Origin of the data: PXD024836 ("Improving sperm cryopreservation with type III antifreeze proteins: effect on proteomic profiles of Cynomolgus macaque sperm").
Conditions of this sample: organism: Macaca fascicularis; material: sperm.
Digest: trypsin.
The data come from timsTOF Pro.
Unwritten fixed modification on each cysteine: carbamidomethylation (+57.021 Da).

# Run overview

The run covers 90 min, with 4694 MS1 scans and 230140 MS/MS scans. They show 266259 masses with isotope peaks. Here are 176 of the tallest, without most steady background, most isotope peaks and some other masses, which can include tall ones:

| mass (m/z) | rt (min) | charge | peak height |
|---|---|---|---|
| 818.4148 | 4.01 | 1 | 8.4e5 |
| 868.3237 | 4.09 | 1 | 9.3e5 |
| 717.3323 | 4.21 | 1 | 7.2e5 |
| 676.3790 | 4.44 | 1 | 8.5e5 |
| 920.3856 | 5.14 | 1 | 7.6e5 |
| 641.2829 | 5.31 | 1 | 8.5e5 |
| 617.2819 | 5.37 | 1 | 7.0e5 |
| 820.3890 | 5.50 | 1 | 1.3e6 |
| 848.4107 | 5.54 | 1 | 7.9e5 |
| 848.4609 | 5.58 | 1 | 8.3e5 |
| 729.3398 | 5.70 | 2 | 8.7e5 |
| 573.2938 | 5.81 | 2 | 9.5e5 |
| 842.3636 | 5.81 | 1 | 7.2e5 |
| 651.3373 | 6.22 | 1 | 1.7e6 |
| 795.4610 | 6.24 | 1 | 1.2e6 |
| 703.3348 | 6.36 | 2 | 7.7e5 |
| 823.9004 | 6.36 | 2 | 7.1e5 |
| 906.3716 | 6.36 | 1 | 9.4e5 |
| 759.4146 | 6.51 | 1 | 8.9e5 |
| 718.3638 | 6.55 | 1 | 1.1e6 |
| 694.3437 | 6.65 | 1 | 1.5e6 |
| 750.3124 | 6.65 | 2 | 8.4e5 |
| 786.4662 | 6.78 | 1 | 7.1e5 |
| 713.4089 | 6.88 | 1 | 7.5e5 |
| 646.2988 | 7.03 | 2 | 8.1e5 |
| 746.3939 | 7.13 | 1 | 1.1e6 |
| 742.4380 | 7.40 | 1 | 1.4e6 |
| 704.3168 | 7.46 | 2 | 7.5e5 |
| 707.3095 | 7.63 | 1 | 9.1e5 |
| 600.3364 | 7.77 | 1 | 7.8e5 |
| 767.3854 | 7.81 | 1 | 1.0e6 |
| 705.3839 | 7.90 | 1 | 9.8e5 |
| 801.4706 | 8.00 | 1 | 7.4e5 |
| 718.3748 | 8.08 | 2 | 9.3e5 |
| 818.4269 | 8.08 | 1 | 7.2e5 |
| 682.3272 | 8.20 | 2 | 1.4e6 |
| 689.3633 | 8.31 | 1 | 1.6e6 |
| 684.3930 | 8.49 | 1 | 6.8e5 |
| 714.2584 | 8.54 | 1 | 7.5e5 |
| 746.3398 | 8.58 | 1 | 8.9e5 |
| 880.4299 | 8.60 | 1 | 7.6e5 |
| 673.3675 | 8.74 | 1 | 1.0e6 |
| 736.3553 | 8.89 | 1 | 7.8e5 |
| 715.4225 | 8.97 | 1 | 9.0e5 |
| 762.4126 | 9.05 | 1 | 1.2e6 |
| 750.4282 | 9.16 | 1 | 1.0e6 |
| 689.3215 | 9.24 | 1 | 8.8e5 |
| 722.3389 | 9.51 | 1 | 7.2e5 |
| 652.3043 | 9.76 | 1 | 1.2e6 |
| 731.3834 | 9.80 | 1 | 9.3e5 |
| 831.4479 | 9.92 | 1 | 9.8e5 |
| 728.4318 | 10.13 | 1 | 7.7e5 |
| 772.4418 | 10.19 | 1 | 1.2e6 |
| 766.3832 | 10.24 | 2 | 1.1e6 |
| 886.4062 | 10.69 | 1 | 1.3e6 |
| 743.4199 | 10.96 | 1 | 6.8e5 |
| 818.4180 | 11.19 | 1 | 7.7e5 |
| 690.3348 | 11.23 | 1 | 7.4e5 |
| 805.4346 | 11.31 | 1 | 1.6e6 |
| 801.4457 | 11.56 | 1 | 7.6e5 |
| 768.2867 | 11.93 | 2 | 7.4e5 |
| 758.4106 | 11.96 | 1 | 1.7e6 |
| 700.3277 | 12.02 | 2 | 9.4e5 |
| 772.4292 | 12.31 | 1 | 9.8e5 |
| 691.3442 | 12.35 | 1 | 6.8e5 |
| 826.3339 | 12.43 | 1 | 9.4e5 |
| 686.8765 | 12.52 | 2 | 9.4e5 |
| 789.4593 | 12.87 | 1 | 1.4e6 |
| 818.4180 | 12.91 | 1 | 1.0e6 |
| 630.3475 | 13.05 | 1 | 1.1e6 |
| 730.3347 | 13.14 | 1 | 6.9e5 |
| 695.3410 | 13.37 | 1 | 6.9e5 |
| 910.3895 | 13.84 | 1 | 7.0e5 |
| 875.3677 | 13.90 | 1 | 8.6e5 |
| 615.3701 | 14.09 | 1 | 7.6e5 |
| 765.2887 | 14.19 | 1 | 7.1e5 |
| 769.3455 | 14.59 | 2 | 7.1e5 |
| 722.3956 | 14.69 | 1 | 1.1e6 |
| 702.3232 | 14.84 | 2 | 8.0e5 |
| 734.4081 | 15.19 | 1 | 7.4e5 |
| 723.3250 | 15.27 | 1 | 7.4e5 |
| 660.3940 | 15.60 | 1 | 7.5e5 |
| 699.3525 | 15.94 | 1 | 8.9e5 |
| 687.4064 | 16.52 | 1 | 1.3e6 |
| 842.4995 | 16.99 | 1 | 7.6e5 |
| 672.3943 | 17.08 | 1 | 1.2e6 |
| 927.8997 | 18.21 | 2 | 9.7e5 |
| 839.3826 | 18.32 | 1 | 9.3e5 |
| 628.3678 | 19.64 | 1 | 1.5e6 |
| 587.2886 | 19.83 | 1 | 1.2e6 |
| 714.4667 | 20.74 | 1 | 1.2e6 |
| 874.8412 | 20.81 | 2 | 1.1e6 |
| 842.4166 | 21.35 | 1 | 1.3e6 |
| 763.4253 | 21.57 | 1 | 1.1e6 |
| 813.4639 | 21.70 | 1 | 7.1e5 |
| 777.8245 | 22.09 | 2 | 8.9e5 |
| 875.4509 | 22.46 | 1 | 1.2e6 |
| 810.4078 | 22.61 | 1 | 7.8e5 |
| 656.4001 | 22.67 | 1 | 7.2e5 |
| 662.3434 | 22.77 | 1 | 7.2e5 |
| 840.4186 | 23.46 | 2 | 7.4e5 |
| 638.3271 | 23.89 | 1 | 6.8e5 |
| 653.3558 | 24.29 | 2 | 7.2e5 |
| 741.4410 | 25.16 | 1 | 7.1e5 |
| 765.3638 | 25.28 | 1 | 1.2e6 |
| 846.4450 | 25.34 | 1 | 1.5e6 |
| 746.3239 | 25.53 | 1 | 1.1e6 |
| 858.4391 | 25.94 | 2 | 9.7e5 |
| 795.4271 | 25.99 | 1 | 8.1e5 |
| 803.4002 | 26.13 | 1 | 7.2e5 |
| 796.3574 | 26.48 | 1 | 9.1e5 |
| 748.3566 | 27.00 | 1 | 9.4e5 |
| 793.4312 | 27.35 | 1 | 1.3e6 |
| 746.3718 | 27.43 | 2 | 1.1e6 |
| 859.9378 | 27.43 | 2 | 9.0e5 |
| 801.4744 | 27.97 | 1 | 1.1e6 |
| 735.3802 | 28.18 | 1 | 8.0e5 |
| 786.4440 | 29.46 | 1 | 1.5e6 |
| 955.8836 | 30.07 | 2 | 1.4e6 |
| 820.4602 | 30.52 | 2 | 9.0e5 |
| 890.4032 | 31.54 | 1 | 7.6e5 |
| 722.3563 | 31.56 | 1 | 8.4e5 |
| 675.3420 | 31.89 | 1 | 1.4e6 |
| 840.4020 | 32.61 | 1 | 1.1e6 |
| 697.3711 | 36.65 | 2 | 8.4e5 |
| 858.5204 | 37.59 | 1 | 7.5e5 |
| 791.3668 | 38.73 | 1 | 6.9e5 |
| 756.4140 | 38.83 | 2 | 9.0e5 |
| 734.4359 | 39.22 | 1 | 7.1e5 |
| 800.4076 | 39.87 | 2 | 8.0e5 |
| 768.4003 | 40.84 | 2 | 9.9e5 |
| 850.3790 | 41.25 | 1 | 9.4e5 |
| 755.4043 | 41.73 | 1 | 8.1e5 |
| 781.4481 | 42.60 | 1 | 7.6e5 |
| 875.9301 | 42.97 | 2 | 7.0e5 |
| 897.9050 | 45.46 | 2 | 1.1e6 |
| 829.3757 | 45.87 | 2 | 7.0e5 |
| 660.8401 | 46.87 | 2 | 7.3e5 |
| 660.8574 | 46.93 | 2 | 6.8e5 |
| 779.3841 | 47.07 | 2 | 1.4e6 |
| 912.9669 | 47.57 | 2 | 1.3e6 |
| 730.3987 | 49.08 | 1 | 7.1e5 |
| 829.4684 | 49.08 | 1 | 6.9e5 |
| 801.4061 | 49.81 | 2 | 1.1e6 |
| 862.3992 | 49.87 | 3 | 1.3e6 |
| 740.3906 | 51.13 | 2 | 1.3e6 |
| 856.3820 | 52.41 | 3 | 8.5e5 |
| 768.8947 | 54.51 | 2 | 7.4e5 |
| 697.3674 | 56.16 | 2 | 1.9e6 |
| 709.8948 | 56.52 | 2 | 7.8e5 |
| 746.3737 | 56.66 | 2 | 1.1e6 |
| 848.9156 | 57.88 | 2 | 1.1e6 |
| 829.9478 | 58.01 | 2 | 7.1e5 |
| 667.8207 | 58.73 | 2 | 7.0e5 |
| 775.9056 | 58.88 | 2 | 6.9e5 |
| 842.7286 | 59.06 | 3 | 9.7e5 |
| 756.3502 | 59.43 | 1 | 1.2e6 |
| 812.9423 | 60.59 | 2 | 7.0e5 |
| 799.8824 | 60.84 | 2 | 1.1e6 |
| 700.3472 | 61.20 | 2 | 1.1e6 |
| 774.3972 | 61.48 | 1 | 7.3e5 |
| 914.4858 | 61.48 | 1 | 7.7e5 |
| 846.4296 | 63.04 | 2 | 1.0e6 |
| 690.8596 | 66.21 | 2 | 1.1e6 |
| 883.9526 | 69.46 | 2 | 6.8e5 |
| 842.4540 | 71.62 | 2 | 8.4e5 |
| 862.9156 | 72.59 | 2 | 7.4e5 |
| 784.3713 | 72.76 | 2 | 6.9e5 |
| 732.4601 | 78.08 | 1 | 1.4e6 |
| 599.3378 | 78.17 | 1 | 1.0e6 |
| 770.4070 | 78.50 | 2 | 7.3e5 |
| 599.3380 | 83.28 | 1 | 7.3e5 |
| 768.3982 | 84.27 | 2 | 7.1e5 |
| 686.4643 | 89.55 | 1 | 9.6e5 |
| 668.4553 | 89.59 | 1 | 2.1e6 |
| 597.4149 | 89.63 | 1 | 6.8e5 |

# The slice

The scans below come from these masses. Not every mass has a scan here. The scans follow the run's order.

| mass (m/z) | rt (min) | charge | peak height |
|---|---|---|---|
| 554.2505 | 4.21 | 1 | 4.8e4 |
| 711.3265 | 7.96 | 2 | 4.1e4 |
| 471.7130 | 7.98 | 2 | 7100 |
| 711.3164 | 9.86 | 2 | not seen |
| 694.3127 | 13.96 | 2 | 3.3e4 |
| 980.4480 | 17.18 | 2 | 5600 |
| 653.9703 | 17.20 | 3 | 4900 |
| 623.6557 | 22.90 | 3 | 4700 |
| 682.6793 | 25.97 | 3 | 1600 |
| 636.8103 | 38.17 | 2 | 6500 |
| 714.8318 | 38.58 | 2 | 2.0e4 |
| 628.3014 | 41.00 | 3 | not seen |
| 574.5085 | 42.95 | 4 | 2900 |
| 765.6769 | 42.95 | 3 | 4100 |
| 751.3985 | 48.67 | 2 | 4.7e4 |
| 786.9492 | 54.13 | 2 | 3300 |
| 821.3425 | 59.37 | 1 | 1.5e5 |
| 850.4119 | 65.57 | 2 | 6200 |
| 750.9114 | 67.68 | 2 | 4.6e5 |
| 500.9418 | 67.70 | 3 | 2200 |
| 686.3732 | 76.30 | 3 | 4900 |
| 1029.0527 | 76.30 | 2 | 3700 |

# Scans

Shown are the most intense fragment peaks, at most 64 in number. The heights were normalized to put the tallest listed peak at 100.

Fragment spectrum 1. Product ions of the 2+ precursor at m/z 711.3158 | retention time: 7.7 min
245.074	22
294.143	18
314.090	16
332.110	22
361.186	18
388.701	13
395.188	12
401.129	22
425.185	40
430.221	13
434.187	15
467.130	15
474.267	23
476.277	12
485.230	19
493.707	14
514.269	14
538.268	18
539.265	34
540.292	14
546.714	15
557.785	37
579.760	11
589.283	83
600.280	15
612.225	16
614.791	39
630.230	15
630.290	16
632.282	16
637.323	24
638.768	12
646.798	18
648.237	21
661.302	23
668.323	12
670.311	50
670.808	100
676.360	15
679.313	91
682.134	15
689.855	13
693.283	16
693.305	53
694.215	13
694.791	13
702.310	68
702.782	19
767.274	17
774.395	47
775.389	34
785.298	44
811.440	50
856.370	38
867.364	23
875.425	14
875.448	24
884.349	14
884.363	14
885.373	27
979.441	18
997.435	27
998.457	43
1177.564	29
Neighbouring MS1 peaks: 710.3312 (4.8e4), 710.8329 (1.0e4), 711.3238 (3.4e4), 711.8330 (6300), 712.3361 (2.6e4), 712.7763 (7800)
Suggested sequence: EDSSQTHVLMM[Oxidation]K
Est. probability: 80%
Lower-ranked matches: EDSSQTHVLM[Oxidation]MK 20%
The site of the modification is ambiguous.
Fragment assignments for the first candidate: 294.14 (y2), 425.19 (y3), 538.27 (y4), 637.32 (y5), 774.40 (y6), 875.45 (y7), 1177.56 (y10), 589.28 (y10^2+), 646.80 (y11^2+), 245.07 (b2), 332.11 (b3), 648.24 (b6), 785.30 (b7), 884.36 (b8), 997.44 (b9), 361.19 (y3-CH4SO), 474.27 (y4-CH4SO), 811.44 (y7-CH4SO), 314.09 (b3-H2O), 401.13 (b4-H2O), 630.23 (b6-H2O), 767.27 (b7-H2O), 979.44 (b9-H2O), 856.37 (a8), 679.31 (precursor-CH4SO^2+), 702.31 (precursor-H2O^2+)

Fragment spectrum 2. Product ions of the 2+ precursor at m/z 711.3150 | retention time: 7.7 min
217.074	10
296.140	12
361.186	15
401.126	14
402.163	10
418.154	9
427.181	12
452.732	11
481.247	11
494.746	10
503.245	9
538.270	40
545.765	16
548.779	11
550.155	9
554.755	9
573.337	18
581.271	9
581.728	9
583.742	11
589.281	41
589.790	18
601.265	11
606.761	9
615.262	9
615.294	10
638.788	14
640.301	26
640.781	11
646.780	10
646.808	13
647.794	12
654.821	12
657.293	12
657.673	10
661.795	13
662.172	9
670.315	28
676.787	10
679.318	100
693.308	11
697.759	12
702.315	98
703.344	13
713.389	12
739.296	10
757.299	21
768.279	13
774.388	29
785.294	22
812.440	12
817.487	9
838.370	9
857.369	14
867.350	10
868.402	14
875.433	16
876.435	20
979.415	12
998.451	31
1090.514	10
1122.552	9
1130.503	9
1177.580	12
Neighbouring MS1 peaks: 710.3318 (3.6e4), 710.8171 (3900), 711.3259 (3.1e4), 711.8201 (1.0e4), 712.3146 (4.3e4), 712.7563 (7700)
Suggested sequence: EDSSQTHVLMM[Oxidation]K
Est. probability: 55%
Lower-ranked matches: EDSSQTHVLM[Oxidation]MK 40%
The site of the modification is ambiguous.
Fragment assignments for the first candidate: 538.27 (y4), 774.39 (y6), 875.43 (y7), 1090.51 (y9), 545.77 (y9^2+), 589.28 (y10^2+), 785.29 (b7), 361.19 (y3-CH4SO), 573.34 (y5-CH4SO), 401.13 (b4-H2O), 757.30 (a7), 679.32 (precursor-CH4SO^2+), 702.32 (precursor-H2O^2+), 418.15 (internal DSSQ)

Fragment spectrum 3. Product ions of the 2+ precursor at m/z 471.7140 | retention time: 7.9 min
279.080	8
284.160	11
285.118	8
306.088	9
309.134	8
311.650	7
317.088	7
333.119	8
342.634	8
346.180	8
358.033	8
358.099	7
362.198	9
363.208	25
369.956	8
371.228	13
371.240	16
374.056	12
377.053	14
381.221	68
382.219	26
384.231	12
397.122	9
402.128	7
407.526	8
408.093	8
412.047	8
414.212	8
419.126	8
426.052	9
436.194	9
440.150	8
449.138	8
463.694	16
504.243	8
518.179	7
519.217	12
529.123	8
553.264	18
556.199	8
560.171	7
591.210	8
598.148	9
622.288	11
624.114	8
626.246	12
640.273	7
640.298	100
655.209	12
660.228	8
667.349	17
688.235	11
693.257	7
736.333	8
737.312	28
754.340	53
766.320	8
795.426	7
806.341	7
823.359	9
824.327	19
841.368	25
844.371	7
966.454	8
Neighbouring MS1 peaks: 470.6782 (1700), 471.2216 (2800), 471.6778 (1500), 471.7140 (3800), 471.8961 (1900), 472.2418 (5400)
Suggested sequence: TSNSGDPHK
Est. probability: 99%
Fragment assignments: 381.22 (y3), 553.26 (y5), 640.30 (y6), 754.34 (y7), 841.37 (y8), 363.21 (y3-H2O), 622.29 (y6-H2O), 311.65 (y6-H2O^2+), 736.33 (y7-H2O), 737.31 (y7-NH3), 823.36 (y8-H2O), 285.12 (b3-H2O)

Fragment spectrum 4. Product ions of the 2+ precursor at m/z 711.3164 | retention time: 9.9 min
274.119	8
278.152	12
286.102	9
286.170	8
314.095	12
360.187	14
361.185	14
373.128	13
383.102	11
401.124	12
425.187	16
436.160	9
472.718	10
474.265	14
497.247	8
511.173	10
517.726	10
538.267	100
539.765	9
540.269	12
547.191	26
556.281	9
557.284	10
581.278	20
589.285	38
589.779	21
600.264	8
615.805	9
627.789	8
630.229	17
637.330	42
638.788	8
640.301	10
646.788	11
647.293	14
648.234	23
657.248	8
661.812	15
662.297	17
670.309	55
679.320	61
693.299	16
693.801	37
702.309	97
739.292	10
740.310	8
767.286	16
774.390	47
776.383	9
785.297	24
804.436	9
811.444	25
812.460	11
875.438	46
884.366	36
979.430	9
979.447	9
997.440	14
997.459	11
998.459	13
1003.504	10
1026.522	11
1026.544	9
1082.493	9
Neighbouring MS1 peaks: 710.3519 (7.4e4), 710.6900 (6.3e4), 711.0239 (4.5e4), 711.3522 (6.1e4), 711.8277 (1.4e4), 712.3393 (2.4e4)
Suggested sequence: EDSSQTHVLM[Oxidation]MK
Est. probability: 85%
Lower-ranked matches: EDSSQTHVLMM[Oxidation]K 15%
The site of the modification is ambiguous.
Fragment assignments for the first candidate: 278.15 (y2), 425.19 (y3), 538.27 (y4), 637.33 (y5), 774.39 (y6), 875.44 (y7), 1003.50 (y8), 589.29 (y10^2+), 646.79 (y11^2+), 547.19 (b5), 648.23 (b6), 785.30 (b7), 884.37 (b8), 997.46 (b9), 361.19 (y3-CH4SO), 811.44 (y7-CH4SO), 1026.52 (y9-CH4SO), 557.28 (y10-CH4SO^2+), 314.10 (b3-H2O), 401.12 (b4-H2O), 630.23 (b6-H2O), 767.29 (b7-H2O), 979.45 (b9-H2O), 679.32 (precursor-CH4SO^2+), 702.31 (precursor-H2O^2+), 497.25 (internal HVLM[Oxidation]), 647.29 (y11^2+ M+1), 998.46 (b9 M+1)

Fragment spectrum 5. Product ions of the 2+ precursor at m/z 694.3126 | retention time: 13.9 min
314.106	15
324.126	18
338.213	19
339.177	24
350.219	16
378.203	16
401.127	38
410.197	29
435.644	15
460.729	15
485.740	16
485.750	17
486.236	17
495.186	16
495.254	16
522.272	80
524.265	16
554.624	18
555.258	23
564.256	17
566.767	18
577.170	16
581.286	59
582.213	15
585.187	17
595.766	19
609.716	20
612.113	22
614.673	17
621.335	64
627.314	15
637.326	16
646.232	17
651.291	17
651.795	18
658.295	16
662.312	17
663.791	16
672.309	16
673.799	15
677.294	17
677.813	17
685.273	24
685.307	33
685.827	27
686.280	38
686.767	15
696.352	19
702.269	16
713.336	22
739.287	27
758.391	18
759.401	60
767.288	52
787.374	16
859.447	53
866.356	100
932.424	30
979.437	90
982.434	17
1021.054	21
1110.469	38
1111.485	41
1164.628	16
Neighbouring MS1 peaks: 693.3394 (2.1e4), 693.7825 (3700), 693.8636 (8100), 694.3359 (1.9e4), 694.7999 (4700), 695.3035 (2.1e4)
Suggested sequence: [Glu->pyro-Glu]-EDSSQTHVLMMK
Est. probability: 70%
Fragment assignments: 522.27 (y4), 621.34 (y5), 758.39 (y6), 859.45 (y7), 581.29 (y10^2+), 401.13 (b4), 767.29 (b7), 866.36 (b8), 979.44 (b9), 1110.47 (b10), 485.74 (y8-NH3^2+), 739.29 (a7), 685.31 (precursor-H2O^2+)

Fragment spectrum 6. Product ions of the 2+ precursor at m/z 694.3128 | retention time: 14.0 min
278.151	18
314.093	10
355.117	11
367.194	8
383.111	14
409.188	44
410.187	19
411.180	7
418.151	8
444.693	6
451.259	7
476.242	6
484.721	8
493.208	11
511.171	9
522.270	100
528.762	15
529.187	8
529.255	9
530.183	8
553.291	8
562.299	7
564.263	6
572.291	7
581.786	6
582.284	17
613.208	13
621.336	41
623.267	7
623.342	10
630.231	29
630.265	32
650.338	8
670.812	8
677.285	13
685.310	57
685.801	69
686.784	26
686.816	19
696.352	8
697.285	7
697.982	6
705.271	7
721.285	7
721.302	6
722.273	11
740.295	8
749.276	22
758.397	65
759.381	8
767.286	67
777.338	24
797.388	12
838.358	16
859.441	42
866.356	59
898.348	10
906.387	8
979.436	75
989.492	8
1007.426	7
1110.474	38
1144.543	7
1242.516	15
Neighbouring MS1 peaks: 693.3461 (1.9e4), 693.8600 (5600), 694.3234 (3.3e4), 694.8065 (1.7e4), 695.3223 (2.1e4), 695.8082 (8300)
Suggested sequence: [Glu->pyro-Glu]-EDSSQTHVLMMK
Est. probability: 45%
Fragment assignments: 278.15 (y2), 409.19 (y3), 522.27 (y4), 621.34 (y5), 758.40 (y6), 859.44 (y7), 314.09 (b3), 529.19 (b5), 630.23 (b6), 767.29 (b7), 866.36 (b8), 979.44 (b9), 1110.47 (b10), 528.76 (y9-H2O^2+), 529.26 (y9-NH3^2+), 1144.54 (y10-NH3), 383.11 (b4-H2O), 511.17 (b5-H2O), 613.21 (b6-NH3), 749.28 (b7-H2O), 838.36 (a8), 685.31 (precursor-H2O^2+), 685.80 (precursor-NH3^2+), 418.15 (internal DSSQ), 451.26 (internal THVL)

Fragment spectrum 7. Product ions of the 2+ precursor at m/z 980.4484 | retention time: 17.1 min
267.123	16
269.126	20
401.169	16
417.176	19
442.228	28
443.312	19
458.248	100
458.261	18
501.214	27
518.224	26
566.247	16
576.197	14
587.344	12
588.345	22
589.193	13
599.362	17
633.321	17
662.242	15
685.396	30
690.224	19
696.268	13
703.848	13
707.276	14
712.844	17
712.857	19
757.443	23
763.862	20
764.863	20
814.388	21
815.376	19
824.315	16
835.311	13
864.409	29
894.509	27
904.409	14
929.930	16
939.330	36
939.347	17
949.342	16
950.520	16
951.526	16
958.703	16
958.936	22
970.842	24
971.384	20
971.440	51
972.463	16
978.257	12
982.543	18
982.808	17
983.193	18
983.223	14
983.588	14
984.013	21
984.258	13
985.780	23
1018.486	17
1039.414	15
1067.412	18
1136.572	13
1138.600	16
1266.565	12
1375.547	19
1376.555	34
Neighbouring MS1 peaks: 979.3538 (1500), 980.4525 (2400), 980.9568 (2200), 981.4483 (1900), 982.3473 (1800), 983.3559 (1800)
Suggested sequence: TMTTTCQDAGHAVKPWR
Est. probability: 99%
Fragment assignments: 458.25 (y3), 685.40 (y5), 950.52 (y8), 1136.57 (y10), 712.84 (y12^2+), 864.41 (y15^2+), 929.93 (y16^2+), 696.27 (b6), 824.32 (b7), 939.35 (b8), 1067.41 (b10), 703.85 (y12-H2O^2+), 417.18 (b4-H2O), 518.22 (b5-H2O), 1039.41 (a10), 971.44 (precursor-H2O^2+), 951.53 (y8 M+1)

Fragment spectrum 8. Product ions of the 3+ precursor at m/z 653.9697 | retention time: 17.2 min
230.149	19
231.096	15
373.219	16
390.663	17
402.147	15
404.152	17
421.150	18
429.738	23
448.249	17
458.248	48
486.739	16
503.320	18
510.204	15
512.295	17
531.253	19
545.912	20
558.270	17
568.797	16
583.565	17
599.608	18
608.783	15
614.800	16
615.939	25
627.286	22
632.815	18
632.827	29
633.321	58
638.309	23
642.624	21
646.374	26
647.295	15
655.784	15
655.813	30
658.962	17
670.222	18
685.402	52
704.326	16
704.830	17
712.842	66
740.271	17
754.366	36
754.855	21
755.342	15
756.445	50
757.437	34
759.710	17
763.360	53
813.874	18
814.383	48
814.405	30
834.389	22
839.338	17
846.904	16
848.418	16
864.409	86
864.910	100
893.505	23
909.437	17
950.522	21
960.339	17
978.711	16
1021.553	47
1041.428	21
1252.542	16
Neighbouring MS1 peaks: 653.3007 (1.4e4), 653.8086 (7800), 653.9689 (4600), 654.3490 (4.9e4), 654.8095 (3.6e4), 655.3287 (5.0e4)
Same neutral mass as scan 7, in a different charge state and at about the same time. The peaks in common include that scan's y3, y5, y8, y12^2+ and y15^2+.
Suggested sequence: TMTTTCQDAGHAVKPWR
Est. probability: 99%
Fragment assignments: 458.25 (y3), 685.40 (y5), 756.45 (y6), 893.51 (y7), 950.52 (y8), 1021.55 (y9), 568.80 (y10^2+), 632.83 (y11^2+), 712.84 (y12^2+), 763.36 (y13^2+), 813.87 (y14^2+), 864.41 (y15^2+), 704.33 (y12-NH3^2+), 754.37 (y13-H2O^2+), 754.86 (y13-NH3^2+), 704.83 (y12-NH3^2+ M+1), 864.91 (y15^2+ M+1)

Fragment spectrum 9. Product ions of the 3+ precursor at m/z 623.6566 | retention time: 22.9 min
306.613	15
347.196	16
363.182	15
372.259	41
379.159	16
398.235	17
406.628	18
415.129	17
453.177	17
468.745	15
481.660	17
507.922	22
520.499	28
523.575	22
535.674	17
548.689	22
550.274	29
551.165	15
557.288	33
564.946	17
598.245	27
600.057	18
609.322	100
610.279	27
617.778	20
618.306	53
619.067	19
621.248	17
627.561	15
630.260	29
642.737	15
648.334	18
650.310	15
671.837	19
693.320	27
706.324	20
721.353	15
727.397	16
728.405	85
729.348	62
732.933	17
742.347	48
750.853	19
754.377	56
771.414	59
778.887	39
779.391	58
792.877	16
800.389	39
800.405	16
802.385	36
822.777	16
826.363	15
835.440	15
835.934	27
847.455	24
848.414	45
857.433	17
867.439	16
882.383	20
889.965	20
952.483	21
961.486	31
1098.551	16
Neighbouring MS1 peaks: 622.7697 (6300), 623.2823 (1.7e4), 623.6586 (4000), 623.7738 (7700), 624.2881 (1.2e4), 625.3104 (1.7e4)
Suggested sequence: not identified

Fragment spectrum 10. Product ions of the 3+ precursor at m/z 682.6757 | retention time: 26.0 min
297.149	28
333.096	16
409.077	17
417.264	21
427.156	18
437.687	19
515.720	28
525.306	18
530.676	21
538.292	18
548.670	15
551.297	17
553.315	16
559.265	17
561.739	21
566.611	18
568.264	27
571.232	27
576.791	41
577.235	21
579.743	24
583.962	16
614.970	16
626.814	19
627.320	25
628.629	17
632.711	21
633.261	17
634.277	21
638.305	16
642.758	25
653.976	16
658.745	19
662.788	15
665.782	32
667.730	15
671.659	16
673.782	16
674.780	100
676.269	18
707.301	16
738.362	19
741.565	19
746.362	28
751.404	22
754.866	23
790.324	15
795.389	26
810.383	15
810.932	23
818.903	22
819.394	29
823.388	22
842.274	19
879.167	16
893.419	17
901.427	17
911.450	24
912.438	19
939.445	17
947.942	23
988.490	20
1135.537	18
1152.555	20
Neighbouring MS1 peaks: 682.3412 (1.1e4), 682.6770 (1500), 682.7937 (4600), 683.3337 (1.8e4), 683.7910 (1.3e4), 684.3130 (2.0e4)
Suggested sequence: VS[Dehydrated]QLQEQVELDQNHLQR
Est. probability: 35%
Fragment assignments: 553.32 (y4), 1152.56 (y9), 576.79 (y9^2+), 754.87 (y12^2+), 818.90 (y13^2+), 583.96 (y14^3+), 297.15 (b3), 538.29 (b5), 795.39 (b7), 893.42 (y7-NH3), 1135.54 (y9-NH3), 568.26 (y9-NH3^2+), 746.36 (y12-NH3^2+), 810.38 (y13-NH3^2+)

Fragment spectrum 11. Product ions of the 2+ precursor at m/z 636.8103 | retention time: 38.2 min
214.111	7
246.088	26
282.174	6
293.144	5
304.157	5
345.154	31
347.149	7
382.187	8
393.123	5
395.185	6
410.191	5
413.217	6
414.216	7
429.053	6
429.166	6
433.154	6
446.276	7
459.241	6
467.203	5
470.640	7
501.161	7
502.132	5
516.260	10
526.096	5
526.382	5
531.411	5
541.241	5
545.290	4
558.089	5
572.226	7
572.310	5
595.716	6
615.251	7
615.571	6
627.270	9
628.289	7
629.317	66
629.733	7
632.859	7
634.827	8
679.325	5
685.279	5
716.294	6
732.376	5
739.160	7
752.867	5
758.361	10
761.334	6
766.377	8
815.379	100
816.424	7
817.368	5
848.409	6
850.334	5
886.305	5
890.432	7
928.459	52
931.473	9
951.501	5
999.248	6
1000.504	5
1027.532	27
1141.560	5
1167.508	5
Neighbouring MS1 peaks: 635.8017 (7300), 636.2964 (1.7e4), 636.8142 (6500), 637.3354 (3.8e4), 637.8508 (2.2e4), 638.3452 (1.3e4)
Suggested sequence: MNVIGEPIDER
Est. probability: 99%
Fragment assignments: 304.16 (y2), 629.32 (y5), 758.36 (y6), 815.38 (y7), 928.46 (y8), 1027.53 (y9), 1141.56 (y10), 246.09 (b2), 345.15 (b3), 627.27 (b6-NH3), 628.29 (precursor-NH3^2+)

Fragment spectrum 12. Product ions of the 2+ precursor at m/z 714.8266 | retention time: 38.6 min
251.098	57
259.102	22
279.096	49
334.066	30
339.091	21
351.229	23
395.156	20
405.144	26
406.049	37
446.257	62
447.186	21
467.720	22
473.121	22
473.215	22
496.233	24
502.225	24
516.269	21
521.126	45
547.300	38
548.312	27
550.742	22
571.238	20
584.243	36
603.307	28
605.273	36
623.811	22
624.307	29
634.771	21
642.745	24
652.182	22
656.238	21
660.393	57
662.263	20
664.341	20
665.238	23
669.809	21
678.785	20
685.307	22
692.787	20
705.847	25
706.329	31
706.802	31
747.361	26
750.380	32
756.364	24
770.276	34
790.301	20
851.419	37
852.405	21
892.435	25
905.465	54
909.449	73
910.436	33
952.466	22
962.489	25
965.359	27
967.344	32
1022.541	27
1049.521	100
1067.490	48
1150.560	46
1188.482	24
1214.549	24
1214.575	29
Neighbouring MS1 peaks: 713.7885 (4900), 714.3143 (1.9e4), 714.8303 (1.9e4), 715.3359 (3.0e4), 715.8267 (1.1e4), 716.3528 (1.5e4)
Suggested sequence: DYTSGNMLTGELK
Est. probability: 99%
Fragment assignments: 446.26 (y4), 547.30 (y5), 660.39 (y6), 905.47 (y8), 962.49 (y9), 1049.52 (y10), 1150.56 (y11), 279.10 (b2), 516.27 (y10-H2O^2+), 251.10 (a2), 706.33 (precursor-NH3^2+), 259.10 (internal SGN)
Likely also present: LTFDTTFSPNTGK (2+, m/z 714.85): 603.31 (y6), 851.42 (y8), 952.47 (y9), 1067.49 (y10)

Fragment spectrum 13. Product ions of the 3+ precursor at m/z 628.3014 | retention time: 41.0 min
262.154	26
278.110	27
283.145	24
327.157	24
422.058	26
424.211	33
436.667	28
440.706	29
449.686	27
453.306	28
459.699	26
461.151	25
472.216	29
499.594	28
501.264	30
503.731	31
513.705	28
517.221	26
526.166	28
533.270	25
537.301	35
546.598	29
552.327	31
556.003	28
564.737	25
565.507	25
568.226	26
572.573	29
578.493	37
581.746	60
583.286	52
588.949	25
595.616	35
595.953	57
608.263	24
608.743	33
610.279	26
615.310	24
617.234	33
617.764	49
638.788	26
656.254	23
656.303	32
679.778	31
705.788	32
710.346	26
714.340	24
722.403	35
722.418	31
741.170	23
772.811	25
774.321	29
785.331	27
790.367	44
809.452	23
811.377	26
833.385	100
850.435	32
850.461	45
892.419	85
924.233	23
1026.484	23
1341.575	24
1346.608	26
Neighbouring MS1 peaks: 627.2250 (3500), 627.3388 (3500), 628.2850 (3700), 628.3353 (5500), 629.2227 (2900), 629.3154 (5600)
Suggested sequence: VFT[Dehydrated]GSVHCYEAILYNK
Est. probability: 20%
Lower-ranked matches: VFTGS[Dehydrated]VHCYEAILYNK 15%
The site of the modification is ambiguous.
Fragment assignments for the first candidate: 424.21 (y3), 537.30 (y4), 850.46 (y7), 892.42 (y15^2+), 710.35 (b7), 517.22 (b9^2+), 581.75 (b10^2+), 1346.61 (b12), 608.26 (b11-H2O^2+)

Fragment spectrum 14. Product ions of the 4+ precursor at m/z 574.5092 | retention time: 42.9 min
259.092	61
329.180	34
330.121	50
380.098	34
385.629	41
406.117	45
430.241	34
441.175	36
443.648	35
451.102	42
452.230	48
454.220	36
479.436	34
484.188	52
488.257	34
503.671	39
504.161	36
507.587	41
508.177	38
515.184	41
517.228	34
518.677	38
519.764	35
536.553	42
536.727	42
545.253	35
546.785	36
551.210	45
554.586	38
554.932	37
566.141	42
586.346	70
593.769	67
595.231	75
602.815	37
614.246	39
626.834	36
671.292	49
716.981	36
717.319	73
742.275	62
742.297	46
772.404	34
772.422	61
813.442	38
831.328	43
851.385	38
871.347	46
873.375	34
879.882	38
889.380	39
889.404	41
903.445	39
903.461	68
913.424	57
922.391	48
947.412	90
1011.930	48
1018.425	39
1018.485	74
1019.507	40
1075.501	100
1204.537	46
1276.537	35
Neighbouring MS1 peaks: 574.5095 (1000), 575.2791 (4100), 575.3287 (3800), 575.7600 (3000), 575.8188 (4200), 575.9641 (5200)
Suggested sequence: FLEEDKEEAEGDMWRPWK
Est. probability: 99%
Fragment assignments: 430.24 (y3), 586.35 (y4), 772.42 (y5), 903.46 (y6), 452.23 (y6^2+), 1018.49 (y7), 1075.50 (y8), 1204.54 (y9), 554.59 (y13^3+), 716.98 (b17^3+), 593.77 (y9-H2O^2+), 879.88 (y14-H2O^2+), 873.38 (b7-H2O), 717.32 (b17^3+ M+1)

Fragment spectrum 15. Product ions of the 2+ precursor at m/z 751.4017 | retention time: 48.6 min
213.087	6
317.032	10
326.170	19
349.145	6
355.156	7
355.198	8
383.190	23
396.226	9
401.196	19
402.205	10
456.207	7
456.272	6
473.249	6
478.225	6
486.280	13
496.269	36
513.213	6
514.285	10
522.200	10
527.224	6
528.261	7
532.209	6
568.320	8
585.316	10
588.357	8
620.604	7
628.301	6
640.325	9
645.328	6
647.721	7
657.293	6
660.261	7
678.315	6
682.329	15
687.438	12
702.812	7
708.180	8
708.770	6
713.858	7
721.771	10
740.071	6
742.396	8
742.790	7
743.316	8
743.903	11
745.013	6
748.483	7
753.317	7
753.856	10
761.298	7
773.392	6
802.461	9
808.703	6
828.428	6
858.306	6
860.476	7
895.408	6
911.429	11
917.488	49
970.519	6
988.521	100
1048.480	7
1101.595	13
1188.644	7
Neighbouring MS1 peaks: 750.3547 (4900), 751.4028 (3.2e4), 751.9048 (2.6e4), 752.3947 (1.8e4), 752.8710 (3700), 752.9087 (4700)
Suggested sequence: GLETIAN[Deamidated]DVVSLAAK
Est. probability: 90%
Fragment assignments: 588.36 (y6), 687.44 (y7), 802.46 (y8), 917.49 (y9), 988.52 (y10), 1101.60 (y11), 401.20 (b4), 514.29 (b5), 585.32 (b6), 970.52 (y10-H2O), 383.19 (b4-H2O), 496.27 (b5-H2O), 682.33 (b7-H2O), 742.40 (precursor-H2O^2+)

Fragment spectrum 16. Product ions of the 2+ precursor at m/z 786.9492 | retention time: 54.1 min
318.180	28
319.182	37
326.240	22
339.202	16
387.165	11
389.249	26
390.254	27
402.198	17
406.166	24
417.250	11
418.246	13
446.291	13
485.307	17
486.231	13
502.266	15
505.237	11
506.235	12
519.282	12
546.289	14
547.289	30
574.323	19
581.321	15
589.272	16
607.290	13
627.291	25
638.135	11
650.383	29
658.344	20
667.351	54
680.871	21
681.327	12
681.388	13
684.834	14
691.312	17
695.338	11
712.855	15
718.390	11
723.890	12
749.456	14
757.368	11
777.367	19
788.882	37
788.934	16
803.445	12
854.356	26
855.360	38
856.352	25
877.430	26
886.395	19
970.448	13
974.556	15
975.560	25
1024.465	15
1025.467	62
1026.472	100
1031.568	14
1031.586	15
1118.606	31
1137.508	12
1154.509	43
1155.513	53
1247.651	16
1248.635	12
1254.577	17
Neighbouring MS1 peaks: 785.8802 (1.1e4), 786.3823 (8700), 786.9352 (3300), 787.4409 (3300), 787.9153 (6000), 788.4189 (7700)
Suggested sequence: VLIESGPQVGFVLSK
Est. probability: 90%
Fragment assignments: 446.29 (y4), 650.38 (y6), 749.46 (y7), 974.56 (y9), 1031.59 (y10), 1118.61 (y11), 1247.65 (y12), 680.87 (y13^2+), 326.24 (b3), 581.32 (b6-H2O)

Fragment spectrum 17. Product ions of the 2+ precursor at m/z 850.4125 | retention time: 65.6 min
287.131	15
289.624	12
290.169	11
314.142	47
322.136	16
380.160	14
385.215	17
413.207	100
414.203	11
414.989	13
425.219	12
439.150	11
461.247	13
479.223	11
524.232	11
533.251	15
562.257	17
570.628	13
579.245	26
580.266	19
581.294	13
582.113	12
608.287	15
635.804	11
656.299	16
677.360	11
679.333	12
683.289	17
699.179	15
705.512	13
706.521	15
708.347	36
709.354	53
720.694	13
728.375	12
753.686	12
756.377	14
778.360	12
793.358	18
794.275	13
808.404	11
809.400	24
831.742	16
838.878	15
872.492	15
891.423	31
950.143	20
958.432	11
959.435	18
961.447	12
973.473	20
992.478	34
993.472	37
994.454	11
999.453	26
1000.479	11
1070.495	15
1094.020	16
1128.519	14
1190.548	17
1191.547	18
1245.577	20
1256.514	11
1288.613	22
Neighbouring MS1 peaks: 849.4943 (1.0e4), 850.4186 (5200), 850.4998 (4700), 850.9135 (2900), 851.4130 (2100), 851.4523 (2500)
Suggested sequence: AGGAGVPAFYTPTGYGTL
Est. probability: 90%
Fragment assignments: 290.17 (y3), 708.35 (y7), 809.40 (y8), 314.14 (b5), 413.21 (b6), 581.29 (b8), 728.38 (b9), 891.42 (b10), 992.48 (b11), 1190.55 (b13), 385.22 (a6), 322.14 (internal TGY), 479.22 (internal PAFY), 580.27 (internal PAFYT), 1191.55 (b13 M+1)

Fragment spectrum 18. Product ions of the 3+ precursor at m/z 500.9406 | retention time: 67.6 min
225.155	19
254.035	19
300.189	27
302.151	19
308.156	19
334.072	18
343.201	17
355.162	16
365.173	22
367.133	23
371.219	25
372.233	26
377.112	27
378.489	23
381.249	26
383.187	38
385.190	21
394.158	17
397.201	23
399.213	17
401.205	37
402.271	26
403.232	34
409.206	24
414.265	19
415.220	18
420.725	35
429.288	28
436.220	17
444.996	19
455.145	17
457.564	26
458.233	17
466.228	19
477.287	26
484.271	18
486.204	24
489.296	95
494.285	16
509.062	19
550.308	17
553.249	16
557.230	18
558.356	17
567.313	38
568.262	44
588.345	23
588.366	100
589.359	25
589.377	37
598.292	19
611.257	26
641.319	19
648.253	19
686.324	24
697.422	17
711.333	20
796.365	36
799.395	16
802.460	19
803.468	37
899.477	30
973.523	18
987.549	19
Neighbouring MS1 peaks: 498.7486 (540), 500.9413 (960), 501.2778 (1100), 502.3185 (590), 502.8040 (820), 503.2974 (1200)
Compared with scan 15, the neutral mass is about 0.99 Da lighter. Shared peaks include that scan's b4, y6 and y8. Moved by the same mass: that scan's y10 to 987.55.
Suggested sequence: GLETIANDVVSLAAK
Est. probability: 90%
Fragment assignments: 402.27 (y4), 489.30 (y5), 588.37 (y6), 802.46 (y8), 987.55 (y10), 494.29 (y10^2+), 401.21 (b4), 899.48 (y9-NH3), 383.19 (b4-H2O), 567.31 (b6-H2O), 300.19 (internal VSL), 415.22 (internal ETIA)

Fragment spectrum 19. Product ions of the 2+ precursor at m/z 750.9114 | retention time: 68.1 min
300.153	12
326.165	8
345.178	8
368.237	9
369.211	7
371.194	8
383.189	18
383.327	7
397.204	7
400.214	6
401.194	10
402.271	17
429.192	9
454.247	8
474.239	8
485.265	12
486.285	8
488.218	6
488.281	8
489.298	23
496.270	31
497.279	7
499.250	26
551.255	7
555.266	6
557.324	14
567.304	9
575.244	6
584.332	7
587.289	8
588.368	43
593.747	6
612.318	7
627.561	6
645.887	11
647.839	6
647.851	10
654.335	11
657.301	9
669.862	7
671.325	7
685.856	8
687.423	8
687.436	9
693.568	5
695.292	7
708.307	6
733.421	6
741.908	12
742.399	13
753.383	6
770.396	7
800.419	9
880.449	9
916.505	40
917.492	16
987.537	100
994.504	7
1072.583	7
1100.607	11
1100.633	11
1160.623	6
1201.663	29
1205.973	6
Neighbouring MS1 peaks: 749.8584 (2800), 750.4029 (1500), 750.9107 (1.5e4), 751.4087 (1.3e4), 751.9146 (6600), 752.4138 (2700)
The same neutral mass as scan 18, in a different charge state and at about the same time. Recurring here: scan 18's b4, y4, y5, y6 and y10.
Suggested sequence: GLETIANDVVSLAAK
Est. probability: 99%
Fragment assignments: 402.27 (y4), 489.30 (y5), 588.37 (y6), 687.44 (y7), 916.51 (y9), 987.54 (y10), 1100.63 (y11), 1201.66 (y12), 300.15 (b3), 401.19 (b4), 485.27 (y10-H2O^2+), 383.19 (b4-H2O), 496.27 (b5-H2O), 567.30 (b6-H2O), 994.50 (b10-H2O), 741.91 (precursor-H2O^2+), 742.40 (precursor-NH3^2+), 400.21 (internal TIAN)

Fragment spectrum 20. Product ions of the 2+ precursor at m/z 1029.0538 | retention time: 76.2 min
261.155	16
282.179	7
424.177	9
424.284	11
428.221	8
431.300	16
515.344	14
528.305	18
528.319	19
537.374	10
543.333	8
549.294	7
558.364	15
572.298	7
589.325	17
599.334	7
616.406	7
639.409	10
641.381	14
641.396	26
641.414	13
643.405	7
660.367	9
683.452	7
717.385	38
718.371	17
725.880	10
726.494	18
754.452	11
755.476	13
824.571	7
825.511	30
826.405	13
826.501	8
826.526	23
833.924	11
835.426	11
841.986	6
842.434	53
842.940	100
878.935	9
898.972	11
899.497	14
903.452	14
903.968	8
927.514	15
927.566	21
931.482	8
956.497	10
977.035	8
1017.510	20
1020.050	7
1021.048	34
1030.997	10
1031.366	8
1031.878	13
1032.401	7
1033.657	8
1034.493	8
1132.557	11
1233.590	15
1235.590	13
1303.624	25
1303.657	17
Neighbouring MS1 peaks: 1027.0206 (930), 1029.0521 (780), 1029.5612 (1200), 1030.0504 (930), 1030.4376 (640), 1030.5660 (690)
Suggested sequence: IFLPAVLATNNWGALNQSK
Est. probability: 99%
Fragment assignments: 589.33 (y5), 660.37 (y6), 717.39 (y7), 903.45 (y8), 1017.51 (y9), 1303.62 (y12), 842.43 (y16^2+), 898.97 (y17^2+), 261.16 (b2), 641.40 (b6), 825.51 (b8), 572.30 (y5-NH3), 833.92 (y16-NH3^2+), 1020.05 (precursor-H2O^2+), 282.18 (internal LPA), 428.22 (internal WGAL), 842.94 (y16^2+ M+1)

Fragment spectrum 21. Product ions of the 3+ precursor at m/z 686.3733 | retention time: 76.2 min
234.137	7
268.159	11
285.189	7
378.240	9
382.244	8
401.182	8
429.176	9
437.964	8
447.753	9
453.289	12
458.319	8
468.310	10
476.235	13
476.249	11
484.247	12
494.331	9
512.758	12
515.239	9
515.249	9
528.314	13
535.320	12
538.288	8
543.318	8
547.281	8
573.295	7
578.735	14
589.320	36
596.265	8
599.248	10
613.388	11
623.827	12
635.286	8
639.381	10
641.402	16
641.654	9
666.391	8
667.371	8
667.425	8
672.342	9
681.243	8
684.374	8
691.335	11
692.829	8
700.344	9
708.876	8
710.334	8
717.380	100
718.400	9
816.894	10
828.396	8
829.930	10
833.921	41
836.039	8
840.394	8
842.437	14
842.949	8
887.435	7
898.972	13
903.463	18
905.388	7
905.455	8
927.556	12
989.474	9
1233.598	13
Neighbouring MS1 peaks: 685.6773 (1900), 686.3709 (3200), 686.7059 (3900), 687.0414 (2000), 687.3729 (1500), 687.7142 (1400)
The same neutral mass as scan 20, in a different charge state and at about the same time. Recurring here: that scan's b6, y5, y7, y8, y16^2+ and y17^2+.
Suggested sequence: IFLPAVLATNNWGALNQSK
Est. probability: 90%
Fragment assignments: 476.25 (y4), 589.32 (y5), 717.38 (y7), 903.46 (y8), 708.88 (y13^2+), 842.44 (y16^2+), 898.97 (y17^2+), 641.40 (b6), 700.34 (y13-NH3^2+), 833.92 (y16-NH3^2+), 453.29 (b4-H2O)

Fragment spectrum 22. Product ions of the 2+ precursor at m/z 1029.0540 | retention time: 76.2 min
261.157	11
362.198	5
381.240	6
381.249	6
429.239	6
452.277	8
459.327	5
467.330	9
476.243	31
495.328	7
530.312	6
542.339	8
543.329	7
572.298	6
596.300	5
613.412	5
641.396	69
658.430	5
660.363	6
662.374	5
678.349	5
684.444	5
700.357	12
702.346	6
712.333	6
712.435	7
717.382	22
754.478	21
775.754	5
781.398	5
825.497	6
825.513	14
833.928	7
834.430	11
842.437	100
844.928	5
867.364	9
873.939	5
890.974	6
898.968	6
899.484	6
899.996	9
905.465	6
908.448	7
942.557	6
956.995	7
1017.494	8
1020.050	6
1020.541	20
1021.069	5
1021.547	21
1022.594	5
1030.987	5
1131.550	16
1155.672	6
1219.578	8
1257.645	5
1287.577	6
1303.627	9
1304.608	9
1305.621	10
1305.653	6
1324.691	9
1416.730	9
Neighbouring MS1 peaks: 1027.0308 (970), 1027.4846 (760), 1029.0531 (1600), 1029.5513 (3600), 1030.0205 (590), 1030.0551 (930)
Same precursor as scan 20 and at about the same time. The peaks in common include scan 20's b6, b8, y6, y7, y9, y12, y16^2+ and y17^2+.
Suggested sequence: IFLPAVLATNNWGALNQSK
Est. probability: 99%
Fragment assignments: 362.20 (y3), 476.24 (y4), 660.36 (y6), 717.38 (y7), 1017.49 (y9), 1131.55 (y10), 1303.63 (y12), 1416.73 (y13), 842.44 (y16^2+), 898.97 (y17^2+), 261.16 (b2), 542.34 (b5), 641.40 (b6), 754.48 (b7), 825.51 (b8), 572.30 (y5-NH3), 700.36 (y7-NH3), 833.93 (y16-NH3^2+), 1022.59 (b10-H2O), 1020.05 (precursor-H2O^2+), 1020.54 (precursor-NH3^2+), 381.25 (internal LPAV), 834.43 (y16-NH3^2+ M+1)

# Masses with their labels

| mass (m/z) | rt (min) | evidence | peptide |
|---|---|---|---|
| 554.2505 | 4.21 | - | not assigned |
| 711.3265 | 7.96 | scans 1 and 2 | EDSSQTHVLMM[Oxidation]K (site uncertain) |
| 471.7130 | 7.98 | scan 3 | TSNSGDPHK |
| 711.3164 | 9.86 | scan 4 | EDSSQTHVLM[Oxidation]MK (site uncertain) |
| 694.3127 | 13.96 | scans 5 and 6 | [Glu->pyro-Glu]-EDSSQTHVLMMK (uncertain) |
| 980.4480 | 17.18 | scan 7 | TMTTTCQDAGHAVKPWR |
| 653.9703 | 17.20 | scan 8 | TMTTTCQDAGHAVKPWR |
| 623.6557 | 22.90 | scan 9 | not assigned |
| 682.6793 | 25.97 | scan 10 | VS[Dehydrated]QLQEQVELDQNHLQR (only a guess) |
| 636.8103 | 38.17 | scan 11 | MNVIGEPIDER |
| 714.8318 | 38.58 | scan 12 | DYTSGNMLTGELK |
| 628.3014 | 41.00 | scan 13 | VFT[Dehydrated]GSVHCYEAILYNK (only a guess) |
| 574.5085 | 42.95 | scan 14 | FLEEDKEEAEGDMWRPWK |
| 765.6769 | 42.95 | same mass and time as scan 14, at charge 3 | FLEEDKEEAEGDMWRPWK |
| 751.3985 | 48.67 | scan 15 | GLETIAN[Deamidated]DVVSLAAK |
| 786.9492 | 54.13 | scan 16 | VLIESGPQVGFVLSK |
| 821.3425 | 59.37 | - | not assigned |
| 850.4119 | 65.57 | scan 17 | AGGAGVPAFYTPTGYGTL |
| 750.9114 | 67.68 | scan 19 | GLETIANDVVSLAAK |
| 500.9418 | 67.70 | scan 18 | GLETIANDVVSLAAK |
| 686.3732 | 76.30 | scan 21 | IFLPAVLATNNWGALNQSK |
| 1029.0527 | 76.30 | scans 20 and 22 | IFLPAVLATNNWGALNQSK |